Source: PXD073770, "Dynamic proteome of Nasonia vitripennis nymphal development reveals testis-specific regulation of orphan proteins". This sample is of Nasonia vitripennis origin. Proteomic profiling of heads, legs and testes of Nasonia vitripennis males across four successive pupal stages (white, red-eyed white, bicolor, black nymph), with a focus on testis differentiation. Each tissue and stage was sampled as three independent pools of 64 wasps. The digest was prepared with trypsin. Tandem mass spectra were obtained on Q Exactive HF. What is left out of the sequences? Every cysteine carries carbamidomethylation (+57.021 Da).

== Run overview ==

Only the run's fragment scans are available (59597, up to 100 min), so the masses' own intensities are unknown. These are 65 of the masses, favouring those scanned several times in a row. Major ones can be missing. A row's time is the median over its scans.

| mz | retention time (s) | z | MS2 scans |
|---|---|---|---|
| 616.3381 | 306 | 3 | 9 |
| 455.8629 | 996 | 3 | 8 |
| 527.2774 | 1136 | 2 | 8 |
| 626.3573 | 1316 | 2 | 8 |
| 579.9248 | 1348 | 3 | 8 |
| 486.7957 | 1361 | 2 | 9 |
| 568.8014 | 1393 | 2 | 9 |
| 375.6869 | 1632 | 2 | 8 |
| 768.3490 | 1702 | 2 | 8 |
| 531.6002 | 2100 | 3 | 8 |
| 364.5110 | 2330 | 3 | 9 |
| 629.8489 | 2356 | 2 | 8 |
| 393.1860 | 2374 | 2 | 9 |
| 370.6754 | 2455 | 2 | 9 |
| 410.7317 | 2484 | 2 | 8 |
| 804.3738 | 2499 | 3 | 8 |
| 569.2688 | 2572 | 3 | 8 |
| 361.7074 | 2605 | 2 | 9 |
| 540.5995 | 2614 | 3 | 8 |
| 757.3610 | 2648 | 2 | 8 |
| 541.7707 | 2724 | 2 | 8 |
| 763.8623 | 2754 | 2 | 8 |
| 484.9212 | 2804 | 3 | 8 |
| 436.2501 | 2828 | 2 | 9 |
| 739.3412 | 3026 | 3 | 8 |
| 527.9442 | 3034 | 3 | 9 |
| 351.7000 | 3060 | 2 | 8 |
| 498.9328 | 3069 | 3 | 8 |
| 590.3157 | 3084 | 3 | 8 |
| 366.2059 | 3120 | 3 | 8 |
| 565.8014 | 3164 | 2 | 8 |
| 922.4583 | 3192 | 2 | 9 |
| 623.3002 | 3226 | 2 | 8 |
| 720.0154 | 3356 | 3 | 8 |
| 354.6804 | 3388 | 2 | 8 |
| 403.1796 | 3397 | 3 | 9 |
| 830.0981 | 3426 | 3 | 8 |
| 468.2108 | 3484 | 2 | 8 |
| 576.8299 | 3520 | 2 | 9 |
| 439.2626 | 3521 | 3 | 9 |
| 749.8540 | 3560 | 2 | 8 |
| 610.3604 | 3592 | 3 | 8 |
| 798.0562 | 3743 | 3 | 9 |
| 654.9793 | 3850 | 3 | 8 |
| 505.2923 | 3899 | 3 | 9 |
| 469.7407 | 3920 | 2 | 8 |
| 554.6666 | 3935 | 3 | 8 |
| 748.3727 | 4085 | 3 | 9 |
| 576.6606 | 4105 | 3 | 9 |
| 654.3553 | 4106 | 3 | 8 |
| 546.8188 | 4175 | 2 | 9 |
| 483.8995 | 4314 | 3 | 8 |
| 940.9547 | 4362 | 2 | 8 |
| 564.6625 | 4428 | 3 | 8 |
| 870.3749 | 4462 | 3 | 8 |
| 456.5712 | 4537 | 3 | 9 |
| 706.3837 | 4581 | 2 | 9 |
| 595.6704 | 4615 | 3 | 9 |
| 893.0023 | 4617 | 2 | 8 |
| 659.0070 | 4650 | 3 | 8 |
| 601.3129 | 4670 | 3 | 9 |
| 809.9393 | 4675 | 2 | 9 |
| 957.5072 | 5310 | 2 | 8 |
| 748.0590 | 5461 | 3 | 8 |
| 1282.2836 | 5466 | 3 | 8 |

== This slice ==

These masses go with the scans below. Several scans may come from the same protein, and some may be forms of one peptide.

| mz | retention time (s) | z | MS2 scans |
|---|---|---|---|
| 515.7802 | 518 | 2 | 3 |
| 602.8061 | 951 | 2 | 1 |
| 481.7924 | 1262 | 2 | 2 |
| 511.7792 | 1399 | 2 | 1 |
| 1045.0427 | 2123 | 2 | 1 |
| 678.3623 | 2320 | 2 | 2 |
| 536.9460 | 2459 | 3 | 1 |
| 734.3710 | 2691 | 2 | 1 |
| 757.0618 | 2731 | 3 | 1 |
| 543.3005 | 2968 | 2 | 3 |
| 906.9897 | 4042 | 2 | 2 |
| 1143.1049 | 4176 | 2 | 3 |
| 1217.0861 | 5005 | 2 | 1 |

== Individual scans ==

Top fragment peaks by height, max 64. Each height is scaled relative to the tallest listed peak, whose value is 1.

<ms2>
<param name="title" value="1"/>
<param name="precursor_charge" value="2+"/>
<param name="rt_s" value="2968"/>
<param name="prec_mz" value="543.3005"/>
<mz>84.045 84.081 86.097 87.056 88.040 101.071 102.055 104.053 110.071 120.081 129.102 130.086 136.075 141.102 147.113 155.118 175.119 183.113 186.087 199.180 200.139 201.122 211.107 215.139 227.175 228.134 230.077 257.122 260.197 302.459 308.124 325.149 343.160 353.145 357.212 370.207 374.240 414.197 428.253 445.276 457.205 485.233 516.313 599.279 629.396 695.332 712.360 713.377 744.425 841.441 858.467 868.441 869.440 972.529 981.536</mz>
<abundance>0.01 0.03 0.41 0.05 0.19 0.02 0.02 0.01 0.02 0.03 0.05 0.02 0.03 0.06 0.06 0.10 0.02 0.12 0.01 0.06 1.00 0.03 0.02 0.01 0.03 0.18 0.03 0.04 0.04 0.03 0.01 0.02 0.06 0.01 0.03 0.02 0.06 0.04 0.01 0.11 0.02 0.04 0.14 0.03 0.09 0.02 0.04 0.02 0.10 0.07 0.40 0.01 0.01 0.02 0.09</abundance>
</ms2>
Ions assigned:
y1 +K: 147.113
y2 +I: 260.197
y3 +N: 374.240
y4 +A: 445.276
y5 +A: 516.313
y6 +L: 629.396
y7 +D: 744.425
y8 +N: 858.467
b2 +NI: 228.134
b4 +ND: 457.205
b7 +LAA: 712.360
y1-H2O: 129.102
y1-NH3: 130.086
y3-NH3: 357.212
y4-NH3: 428.253
y8-NH3: 841.441
b2-NH3: 211.107
b3-NH3: 325.149
b7-NH3: 695.332
a1: 87.056
a2: 200.139
int(AN): 186.087
int(ND): 230.077
int(AAN): 257.122
int(IND): 343.160
int(LAAN): 370.207
int(NDLA): 414.197
imm. K-NH3: 84.081
imm. L/I: 86.097
imm. D: 88.040
Possible sequences:
* NINDLAANIK	secure
Protein: Apolipophorin-III (A0A7M7G3C1)

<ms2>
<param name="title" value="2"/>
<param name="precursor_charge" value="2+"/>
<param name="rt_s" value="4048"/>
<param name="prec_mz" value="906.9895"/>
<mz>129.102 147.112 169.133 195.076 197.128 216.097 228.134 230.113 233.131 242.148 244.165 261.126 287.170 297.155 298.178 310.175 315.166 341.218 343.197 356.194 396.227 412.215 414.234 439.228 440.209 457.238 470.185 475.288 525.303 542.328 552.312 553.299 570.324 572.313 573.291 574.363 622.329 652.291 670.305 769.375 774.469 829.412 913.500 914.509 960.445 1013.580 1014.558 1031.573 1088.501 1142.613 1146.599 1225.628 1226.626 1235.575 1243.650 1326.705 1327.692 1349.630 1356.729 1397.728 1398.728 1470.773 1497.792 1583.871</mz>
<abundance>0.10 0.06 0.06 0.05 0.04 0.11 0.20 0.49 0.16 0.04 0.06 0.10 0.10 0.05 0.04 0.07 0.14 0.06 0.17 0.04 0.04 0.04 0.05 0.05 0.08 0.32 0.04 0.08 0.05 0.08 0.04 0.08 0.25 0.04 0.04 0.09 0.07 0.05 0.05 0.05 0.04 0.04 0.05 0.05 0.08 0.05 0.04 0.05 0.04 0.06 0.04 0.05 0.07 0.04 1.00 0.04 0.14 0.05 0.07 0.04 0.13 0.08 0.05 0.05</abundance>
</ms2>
Ions assigned:
y1 +K: 147.112
y4 +NTI: 475.288
y7 +TVV: 774.469
y9 +QE: 1031.573
y10 +D: 1146.599
y11 +P: 1243.650
y11 2+: 622.329
y12 +I: 1356.729
y13 +N: 1470.773
y14 +L: 1583.871
b2 +TQ: 230.113
b3 +L: 343.197
b4 +N: 457.238
b5 +I: 570.324
y1-H2O: 129.102
y11-H2O: 1225.628
y11-NH3: 1226.626
b4-H2O: 439.228
b4-NH3: 440.209
b5-H2O: 552.312
b5-NH3: 553.299
a5: 542.328
int(LN): 228.134
int(QL): 242.148
int(LNI): 341.218
int(QLN): 356.194
int(PDQE): 470.185
int(PDQETV): 670.305
Possible sequences:
* TQLNIPDQETVVNTIK	secure
Protein: Apolipophorin-III (A0A7M7G3C1)
Probably co-isolated: SAGVVAGQEVAAVVAEEPK, 2+, precursor 905.98. Ions: b3 216.097, y2 244.165, b4 315.166, b5 414.234, y5 573.291, y9 913.500, y14 1397.728

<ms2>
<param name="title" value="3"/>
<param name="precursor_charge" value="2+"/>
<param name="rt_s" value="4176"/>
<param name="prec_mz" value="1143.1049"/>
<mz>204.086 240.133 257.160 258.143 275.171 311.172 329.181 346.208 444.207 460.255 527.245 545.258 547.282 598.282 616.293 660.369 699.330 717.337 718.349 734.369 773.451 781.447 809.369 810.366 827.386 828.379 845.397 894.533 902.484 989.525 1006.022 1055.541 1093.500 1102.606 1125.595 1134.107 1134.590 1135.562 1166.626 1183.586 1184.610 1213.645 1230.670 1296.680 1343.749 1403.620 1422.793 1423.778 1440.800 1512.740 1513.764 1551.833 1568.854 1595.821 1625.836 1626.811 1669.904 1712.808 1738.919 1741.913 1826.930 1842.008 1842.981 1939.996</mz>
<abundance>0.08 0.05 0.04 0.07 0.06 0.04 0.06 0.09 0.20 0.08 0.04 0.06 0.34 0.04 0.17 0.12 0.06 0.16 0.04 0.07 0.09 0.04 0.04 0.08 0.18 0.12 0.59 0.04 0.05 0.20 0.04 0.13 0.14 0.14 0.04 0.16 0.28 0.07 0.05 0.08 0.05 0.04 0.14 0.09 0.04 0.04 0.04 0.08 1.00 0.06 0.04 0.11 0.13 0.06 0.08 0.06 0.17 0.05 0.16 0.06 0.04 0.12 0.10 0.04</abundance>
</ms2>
Ions assigned:
y2 +QK: 275.171
y3 +A: 346.208
y4 +N: 460.255
y5 +S: 547.282
y6 +I: 660.369
y7 +L: 773.451
y8 +E: 902.484
y9 +S: 989.525
y10 +L: 1102.606
y11 +Q: 1230.670
y12 +I: 1343.749
y13 +P: 1440.800
y14 +Q: 1568.854
y15 +T: 1669.904
y17 +TA: 1842.008
b2 +KE: 258.143
b3 +A: 329.181
b4 +D: 444.207
b5 +T: 545.258
b6 +A: 616.293
b7 +T: 717.337
b8 +Q: 845.397
b10 +PI: 1055.541
b11 +Q: 1183.586
b12 +L: 1296.680
b14 +SE: 1512.740
b15 +L: 1625.836
b16 +I: 1738.919
b18 +SN: 1939.996
b19 2+ +A: 1006.022
y2-H2O: 257.160
y11-NH3: 1213.645
y13-H2O: 1422.793
y13-NH3: 1423.778
y14-NH3: 1551.833
b2-H2O: 240.133
b3-H2O: 311.172
b5-H2O: 527.245
b6-H2O: 598.282
b7-H2O: 699.330
b8-H2O: 827.386
b8-NH3: 828.379
precursor-H2O 2+: 1134.107
precursor-NH3 2+: 1134.590
Possible sequences:
* KEADTATQPIQLSELISNAQK	secure
Protein: Apolipophorin-III (A0A7M7G3C1)

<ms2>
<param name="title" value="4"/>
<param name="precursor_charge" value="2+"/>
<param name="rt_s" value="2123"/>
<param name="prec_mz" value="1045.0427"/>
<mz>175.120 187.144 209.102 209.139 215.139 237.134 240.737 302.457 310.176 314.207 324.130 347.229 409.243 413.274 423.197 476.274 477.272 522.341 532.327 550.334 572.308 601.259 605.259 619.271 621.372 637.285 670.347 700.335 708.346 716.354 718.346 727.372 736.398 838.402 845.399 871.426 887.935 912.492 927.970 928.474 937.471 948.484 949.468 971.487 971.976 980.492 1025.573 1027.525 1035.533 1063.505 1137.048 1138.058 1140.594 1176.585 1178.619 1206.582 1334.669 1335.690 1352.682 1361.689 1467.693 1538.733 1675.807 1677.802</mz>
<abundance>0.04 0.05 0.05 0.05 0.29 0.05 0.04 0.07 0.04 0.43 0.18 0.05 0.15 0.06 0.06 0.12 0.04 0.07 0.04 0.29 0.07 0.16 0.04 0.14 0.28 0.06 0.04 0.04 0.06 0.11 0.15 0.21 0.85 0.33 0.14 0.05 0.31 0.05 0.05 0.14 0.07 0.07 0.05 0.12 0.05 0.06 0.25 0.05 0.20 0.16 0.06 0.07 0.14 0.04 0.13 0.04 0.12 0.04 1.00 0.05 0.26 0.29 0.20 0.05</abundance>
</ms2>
Ions assigned: no assignments
Possible sequences: unassigned

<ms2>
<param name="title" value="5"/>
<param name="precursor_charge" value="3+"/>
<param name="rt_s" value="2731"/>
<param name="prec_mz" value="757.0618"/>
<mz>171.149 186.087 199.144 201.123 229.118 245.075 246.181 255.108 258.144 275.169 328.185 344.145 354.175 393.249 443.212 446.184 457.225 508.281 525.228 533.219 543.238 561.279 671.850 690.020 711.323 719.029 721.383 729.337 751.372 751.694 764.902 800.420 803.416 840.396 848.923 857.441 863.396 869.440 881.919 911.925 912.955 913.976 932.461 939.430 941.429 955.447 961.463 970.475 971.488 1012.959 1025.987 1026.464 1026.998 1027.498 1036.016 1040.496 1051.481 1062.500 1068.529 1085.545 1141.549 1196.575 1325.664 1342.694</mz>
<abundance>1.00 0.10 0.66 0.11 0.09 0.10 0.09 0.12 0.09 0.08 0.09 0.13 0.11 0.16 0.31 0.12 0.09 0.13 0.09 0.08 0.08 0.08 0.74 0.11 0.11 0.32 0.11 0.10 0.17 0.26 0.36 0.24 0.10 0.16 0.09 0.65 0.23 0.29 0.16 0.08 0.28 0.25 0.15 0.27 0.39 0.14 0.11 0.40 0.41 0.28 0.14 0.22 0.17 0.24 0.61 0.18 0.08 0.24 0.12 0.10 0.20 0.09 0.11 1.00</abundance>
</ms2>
Ions assigned:
y2 +QK: 275.169
y7: 803.416
y8 +E: 932.461
y12: 1342.694
y12 2+: 671.850
y13 2+ +V: 721.383
y14 2+ +S: 764.902
y15 2+ +A: 800.420
y16 2+ +N: 857.441
y17 2+ +I: 913.976
y18 2+ +D: 971.488
y19 2+ +E: 1036.016
y20 2+ +V: 1085.545
b2 +VV: 199.144
b3 +E: 328.185
b4 +D: 443.212
y2-NH3: 258.144
y12-NH3: 1325.664
y16-NH3 2+: 848.923
y19-H2O 2+: 1026.998
y19-NH3 2+: 1027.498
a2: 171.149
precursor-NH3 3+: 751.372
int(NA): 186.087
int(VE-CO): 201.123
int(VE): 229.118
int(ED): 245.075
int(VED): 344.145
int(VEDI): 457.225
Possible sequences:
* VVEDINASVPNAKESAEQLQK	secure
Protein: Apolipophorin-III (A0A7M7G3C1)

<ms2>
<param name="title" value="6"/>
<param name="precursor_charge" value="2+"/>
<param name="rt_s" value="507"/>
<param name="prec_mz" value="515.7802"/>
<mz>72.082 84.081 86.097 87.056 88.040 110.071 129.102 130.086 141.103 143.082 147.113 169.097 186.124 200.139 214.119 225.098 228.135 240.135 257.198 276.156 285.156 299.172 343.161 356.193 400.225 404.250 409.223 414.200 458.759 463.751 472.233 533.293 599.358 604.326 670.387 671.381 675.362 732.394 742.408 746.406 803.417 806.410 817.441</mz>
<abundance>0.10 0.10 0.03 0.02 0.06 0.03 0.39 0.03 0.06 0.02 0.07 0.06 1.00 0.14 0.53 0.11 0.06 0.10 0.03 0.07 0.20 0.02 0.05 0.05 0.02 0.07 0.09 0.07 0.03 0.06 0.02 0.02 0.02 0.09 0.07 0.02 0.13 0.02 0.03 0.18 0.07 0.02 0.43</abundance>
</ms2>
Ions assigned:
y2 +KE: 276.156
y3 +K: 404.250
y4 +E: 533.293
y5 +A: 604.326
y6 +A: 675.362
y7 +A: 746.406
y8 +A: 817.441
y8 2+: 409.223
y9 2+ +V: 458.759
b2 +NV: 214.119
b3 +A: 285.156
b4 +A: 356.193
a1: 87.056
a2: 186.124
int(AA): 143.082
int(KK): 257.198
int(AAAE): 343.161
imm. V: 72.082
imm. K-NH3: 84.081
Possible sequences:
* NVAAAAEKKE	secure
Protein: Apolipophorin-III (A0A7M7G3C1)

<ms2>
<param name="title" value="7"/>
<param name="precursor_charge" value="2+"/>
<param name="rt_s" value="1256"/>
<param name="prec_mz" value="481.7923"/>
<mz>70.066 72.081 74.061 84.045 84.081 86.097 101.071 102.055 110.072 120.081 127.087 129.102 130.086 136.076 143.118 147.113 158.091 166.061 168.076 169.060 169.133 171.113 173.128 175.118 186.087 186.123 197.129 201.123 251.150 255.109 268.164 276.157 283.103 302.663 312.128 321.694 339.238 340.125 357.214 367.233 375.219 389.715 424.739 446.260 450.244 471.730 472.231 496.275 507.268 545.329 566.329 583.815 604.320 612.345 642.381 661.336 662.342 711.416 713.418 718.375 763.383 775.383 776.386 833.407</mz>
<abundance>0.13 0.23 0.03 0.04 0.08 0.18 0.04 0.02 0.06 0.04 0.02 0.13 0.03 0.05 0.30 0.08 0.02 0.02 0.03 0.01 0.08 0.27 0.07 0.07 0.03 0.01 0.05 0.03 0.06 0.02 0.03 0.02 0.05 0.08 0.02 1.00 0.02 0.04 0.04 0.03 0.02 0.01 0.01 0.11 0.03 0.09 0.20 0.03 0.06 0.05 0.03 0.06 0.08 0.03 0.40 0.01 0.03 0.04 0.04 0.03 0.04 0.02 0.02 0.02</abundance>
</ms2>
Ions assigned: no assignments
Possible sequences: unassigned

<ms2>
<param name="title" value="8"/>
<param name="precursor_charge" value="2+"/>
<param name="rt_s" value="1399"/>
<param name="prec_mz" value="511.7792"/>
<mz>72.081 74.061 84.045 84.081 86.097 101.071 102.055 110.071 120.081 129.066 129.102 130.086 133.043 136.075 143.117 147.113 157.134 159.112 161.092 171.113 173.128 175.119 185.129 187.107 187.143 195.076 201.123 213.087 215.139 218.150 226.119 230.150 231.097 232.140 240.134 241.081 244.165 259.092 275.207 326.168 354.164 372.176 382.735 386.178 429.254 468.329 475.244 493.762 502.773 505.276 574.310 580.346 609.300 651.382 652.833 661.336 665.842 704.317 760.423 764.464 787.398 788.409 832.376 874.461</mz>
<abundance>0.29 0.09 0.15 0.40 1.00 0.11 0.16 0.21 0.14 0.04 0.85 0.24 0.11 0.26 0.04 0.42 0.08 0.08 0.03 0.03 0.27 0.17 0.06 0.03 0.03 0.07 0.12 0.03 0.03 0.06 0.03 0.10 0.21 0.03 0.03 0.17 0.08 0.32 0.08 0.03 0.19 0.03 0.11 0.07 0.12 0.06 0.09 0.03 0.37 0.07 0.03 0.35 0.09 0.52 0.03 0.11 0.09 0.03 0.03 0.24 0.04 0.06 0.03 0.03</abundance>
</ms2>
Ions assigned:
y1 +K: 147.113
y2 +K: 275.207
y5 +GFT: 580.346
y6 +A: 651.382
y7 +I: 764.464
y7 2+: 382.735
b2 +EE: 259.092
b3 +I: 372.176
y1-H2O: 129.102
y1-NH3: 130.086
b2-H2O: 241.081
b3-H2O: 354.164
a1: 102.055
a2: 231.097
precursor-H2O 2+: 502.773
int(AG-CO): 101.071
int(AG): 129.066
int(IA-CO): 157.134
int(IA): 185.129
int(TK): 230.150
imm. T: 74.061
imm. E-H2O: 84.045
imm. K-NH3: 84.081
imm. L/I: 86.097
imm. F: 120.081
Possible sequences:
* EEIAGFTKK	secure
Protein: Apolipophorin-III (A0A7M7G3C1)

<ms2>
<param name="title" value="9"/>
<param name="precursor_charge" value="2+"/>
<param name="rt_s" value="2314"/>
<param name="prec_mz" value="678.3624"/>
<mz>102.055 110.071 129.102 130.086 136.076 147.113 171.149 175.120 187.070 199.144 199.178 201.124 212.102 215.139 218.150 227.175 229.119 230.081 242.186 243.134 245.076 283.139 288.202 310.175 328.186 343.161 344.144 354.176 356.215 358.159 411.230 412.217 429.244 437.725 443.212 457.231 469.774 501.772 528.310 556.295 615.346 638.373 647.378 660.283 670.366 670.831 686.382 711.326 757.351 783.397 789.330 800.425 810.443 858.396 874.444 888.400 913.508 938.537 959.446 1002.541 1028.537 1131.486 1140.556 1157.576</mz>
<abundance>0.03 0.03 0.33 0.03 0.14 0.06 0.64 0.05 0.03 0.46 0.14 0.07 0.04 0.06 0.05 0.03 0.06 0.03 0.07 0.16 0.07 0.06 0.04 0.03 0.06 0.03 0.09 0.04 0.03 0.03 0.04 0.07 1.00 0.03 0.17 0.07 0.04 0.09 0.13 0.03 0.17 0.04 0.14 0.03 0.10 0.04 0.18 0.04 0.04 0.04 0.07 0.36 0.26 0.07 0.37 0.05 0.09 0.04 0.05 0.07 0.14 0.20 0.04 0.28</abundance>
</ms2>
Compared with scan 5, the neutral mass is about 913.45 Da lighter. Recurring here: scan 5's b2, b3 and b4. Shifted by that mass: that scan's y12 to 429.244 (y4 here).
Ions assigned:
y1 +K: 147.113
y2 +A: 218.150
y4 +PN: 429.244
y5 +V: 528.310
y6 +S: 615.346
y7 +A: 686.382
y8 +N: 800.425
y9 +I: 913.508
y10 +D: 1028.537
y11 +E: 1157.576
b2 +VV: 199.144
b3 +E: 328.186
b4 +D: 443.212
b5 +I: 556.295
y1-H2O: 129.102
y1-NH3: 130.086
y2-NH3: 201.124
y4-NH3: 412.217
y8-NH3: 783.397
y11-NH3: 1140.556
b3-H2O: 310.175
a2: 171.149
int(PN): 212.102
int(VE): 229.119
int(ED): 245.076
int(PNA): 283.139
int(DIN): 343.161
int(VED): 344.144
int(EDI): 358.159
int(VEDI): 457.231
imm. E: 102.055
Possible sequences:
* VVEDINASVPNAK	secure
Protein: Apolipophorin-III (A0A7M7G3C1)

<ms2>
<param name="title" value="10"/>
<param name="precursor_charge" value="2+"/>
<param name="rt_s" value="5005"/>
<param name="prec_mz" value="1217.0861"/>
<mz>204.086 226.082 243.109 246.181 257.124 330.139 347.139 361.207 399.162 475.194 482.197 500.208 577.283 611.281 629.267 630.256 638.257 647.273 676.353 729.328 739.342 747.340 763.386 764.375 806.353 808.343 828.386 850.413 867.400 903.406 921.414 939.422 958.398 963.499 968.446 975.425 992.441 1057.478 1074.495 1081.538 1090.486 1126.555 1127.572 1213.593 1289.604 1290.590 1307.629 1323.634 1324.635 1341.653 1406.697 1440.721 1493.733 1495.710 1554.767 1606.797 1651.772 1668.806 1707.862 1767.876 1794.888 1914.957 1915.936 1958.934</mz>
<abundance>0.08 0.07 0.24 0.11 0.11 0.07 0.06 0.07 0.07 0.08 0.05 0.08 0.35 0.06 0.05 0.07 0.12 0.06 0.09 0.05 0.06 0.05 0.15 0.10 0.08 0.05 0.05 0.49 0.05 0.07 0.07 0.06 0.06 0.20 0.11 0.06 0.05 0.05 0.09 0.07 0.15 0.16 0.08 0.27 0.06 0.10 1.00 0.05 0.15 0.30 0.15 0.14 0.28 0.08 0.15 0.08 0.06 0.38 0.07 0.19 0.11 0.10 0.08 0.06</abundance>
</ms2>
Ions assigned:
y2 +VK: 246.181
y3 +D: 361.207
y5 +SE: 577.283
y6 +V: 676.353
y7 +S: 763.386
y8 +S: 850.413
y9 +I: 963.499
y10 +Y: 1126.555
y11 +S: 1213.593
y12 +Q: 1341.653
y13 +V: 1440.721
y14 +N: 1554.767
y15 +N: 1668.806
y16 +V: 1767.876
y17 +F: 1914.957
b2 +NQ: 243.109
b3 +S: 330.139
b9: 992.441
y12-H2O: 1323.634
y12-NH3: 1324.635
b2-NH3: 226.082
b4-H2O: 399.162
b5-H2O: 500.208
b6-H2O: 647.273
b9-NH3: 975.425
b15-H2O: 1651.772
Possible sequences:
* NQSSTFVNNVQSYISSVSEDVK via the M+1 peak	secure
Protein: Apolipophorin-III (A0A7M7G3C1)

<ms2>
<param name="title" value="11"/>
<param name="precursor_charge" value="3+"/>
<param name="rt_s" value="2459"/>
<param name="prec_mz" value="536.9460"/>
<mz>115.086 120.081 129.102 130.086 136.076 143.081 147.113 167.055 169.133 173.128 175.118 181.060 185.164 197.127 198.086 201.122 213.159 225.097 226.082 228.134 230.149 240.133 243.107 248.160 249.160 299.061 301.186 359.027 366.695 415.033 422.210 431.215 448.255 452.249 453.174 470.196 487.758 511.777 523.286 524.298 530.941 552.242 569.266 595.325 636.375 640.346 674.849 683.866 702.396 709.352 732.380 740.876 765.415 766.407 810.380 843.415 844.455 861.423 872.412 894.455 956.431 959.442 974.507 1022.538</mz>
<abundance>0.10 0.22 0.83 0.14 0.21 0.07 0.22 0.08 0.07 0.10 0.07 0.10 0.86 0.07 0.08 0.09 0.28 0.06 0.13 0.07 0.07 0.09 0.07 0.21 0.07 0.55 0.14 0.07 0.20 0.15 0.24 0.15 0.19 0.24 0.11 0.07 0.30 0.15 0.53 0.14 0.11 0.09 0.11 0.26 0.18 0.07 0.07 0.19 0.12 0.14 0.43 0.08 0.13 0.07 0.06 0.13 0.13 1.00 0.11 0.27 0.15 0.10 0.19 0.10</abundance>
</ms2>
Ions assigned:
y1 +K: 147.113
y2 +T: 248.160
y4 +GF: 452.249
y5 +A: 523.286
y6 +I: 636.375
y7 +E: 765.415
y8 +E: 894.455
y9 +K: 1022.538
y9 2+: 511.777
y12 2+ +GTV: 640.346
y13 2+ +S: 683.866
y14 2+ +N: 740.876
b2 +QN: 243.107
y1-H2O: 129.102
y1-NH3: 130.086
y2-H2O: 230.149
y13-H2O 2+: 674.849
y14-NH3 2+: 732.380
b2-H2O: 225.097
b2-NH3: 226.082
b5-H2O: 470.196
b6-H2O: 569.266
b9-NH3: 956.431
precursor-H2O 3+: 530.941
imm. F: 120.081
Possible sequences:
* QNSGTVKEEIAGFTK	secure
Protein: Apolipophorin-III (A0A7M7G3C1)
Probably co-isolated: VIEHFFGPK, 2+, precursor 537.29. Ions: b2 213.159, y3 301.186, y4 448.255, y5 595.325, y7 861.423, y8 974.507

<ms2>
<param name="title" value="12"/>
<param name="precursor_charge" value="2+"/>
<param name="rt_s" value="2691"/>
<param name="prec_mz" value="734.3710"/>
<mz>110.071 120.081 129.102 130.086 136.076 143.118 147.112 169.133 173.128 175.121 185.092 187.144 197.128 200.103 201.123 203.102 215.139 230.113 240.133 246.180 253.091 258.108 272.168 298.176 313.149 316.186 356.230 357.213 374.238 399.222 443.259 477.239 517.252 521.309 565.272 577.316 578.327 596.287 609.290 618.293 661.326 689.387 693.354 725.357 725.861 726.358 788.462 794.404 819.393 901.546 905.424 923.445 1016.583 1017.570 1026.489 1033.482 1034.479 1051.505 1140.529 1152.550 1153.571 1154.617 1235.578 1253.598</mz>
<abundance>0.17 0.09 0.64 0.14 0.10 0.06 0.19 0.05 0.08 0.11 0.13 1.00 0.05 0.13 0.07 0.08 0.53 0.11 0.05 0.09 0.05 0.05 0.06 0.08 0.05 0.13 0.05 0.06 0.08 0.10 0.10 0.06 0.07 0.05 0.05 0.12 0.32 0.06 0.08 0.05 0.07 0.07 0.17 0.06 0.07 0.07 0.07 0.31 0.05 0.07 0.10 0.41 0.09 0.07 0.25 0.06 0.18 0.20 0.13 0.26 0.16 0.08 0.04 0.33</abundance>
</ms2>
Ions assigned:
y1 +K: 147.112
y2 +V: 246.180
y3 +Q: 374.238
y4 +F: 521.309
y5 +G: 578.327
y6 +D: 693.354
y7 +T: 794.404
y8 +E: 923.445
y9 +Q: 1051.505
y10 +T: 1152.550
y11 +T: 1253.598
b2 +TL: 215.139
b3 +T: 316.186
y1-H2O: 129.102
y1-NH3: 130.086
y3-H2O: 356.230
y3-NH3: 357.213
y9-H2O: 1033.482
y9-NH3: 1034.479
y9-H2O 2+: 517.252
y11-H2O: 1235.578
y11-H2O 2+: 618.293
b2-H2O: 197.128
b3-H2O: 298.176
b4-H2O: 399.222
a2: 187.144
precursor-H2O 2+: 725.357
precursor-NH3 2+: 725.861
int(TT-H2O): 185.092
int(TT): 203.102
int(TQ): 230.113
int(QE): 258.108
imm. F: 120.081
precursor-NH3 2+ 13C: 726.358
Possible sequences:
* TLTTQETDGFQVK	secure
Protein: DM2 domain-containing protein (100116950, A0A7M7LLG0)

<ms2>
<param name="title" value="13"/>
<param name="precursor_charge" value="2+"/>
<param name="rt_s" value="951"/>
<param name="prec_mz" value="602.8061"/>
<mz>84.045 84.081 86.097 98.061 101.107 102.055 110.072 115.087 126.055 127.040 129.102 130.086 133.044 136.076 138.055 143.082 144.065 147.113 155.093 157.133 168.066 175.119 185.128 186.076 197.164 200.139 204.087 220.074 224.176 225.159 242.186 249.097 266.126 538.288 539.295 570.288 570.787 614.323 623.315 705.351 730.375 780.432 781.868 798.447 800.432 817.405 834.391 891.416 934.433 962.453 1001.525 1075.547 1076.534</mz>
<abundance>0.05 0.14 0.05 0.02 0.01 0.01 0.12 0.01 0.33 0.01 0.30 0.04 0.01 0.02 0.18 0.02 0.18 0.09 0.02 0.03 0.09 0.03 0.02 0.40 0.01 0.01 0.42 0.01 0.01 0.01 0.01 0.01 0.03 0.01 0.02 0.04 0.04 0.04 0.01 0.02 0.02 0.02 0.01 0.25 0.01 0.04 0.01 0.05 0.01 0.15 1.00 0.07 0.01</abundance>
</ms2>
Ions assigned: no assignments
Possible sequences: unassigned

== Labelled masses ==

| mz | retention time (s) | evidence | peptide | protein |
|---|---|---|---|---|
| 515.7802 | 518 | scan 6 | NVAAAAEKKE | Apolipophorin-III (A0A7M7G3C1) |
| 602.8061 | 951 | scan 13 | unknown | - |
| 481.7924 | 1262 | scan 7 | unknown | - |
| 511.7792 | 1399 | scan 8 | EEIAGFTKK | Apolipophorin-III (A0A7M7G3C1) |
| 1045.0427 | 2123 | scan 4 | unknown | - |
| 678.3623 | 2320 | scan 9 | VVEDINASVPNAK | Apolipophorin-III (A0A7M7G3C1) |
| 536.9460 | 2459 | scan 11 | QNSGTVKEEIAGFTK | Apolipophorin-III (A0A7M7G3C1) |
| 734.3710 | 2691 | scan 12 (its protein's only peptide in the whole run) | TLTTQETDGFQVK | DM2 domain-containing protein (A0A7M7LLG0) (rests on one peptide) |
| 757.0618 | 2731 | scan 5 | VVEDINASVPNAKESAEQLQK | Apolipophorin-III (A0A7M7G3C1) |
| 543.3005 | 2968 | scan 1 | NINDLAANIK | Apolipophorin-III (A0A7M7G3C1) |
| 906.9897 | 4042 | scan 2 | TQLNIPDQETVVNTIK | Apolipophorin-III (A0A7M7G3C1) |
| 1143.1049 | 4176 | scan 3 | KEADTATQPIQLSELISNAQK | Apolipophorin-III (A0A7M7G3C1) |
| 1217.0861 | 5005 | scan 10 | NQSSTFVNNVQSYISSVSEDVK via the M+1 peak | Apolipophorin-III (A0A7M7G3C1) |

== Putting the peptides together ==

- Scans 1, 2, 3, 5, 6, 8, 9, 10 and 11: 9 peptides of Apolipophorin-III (A0A7M7G3C1). These scans cover residues 19-87, 107-127, 149-164 and 182-191 of its 191 residues.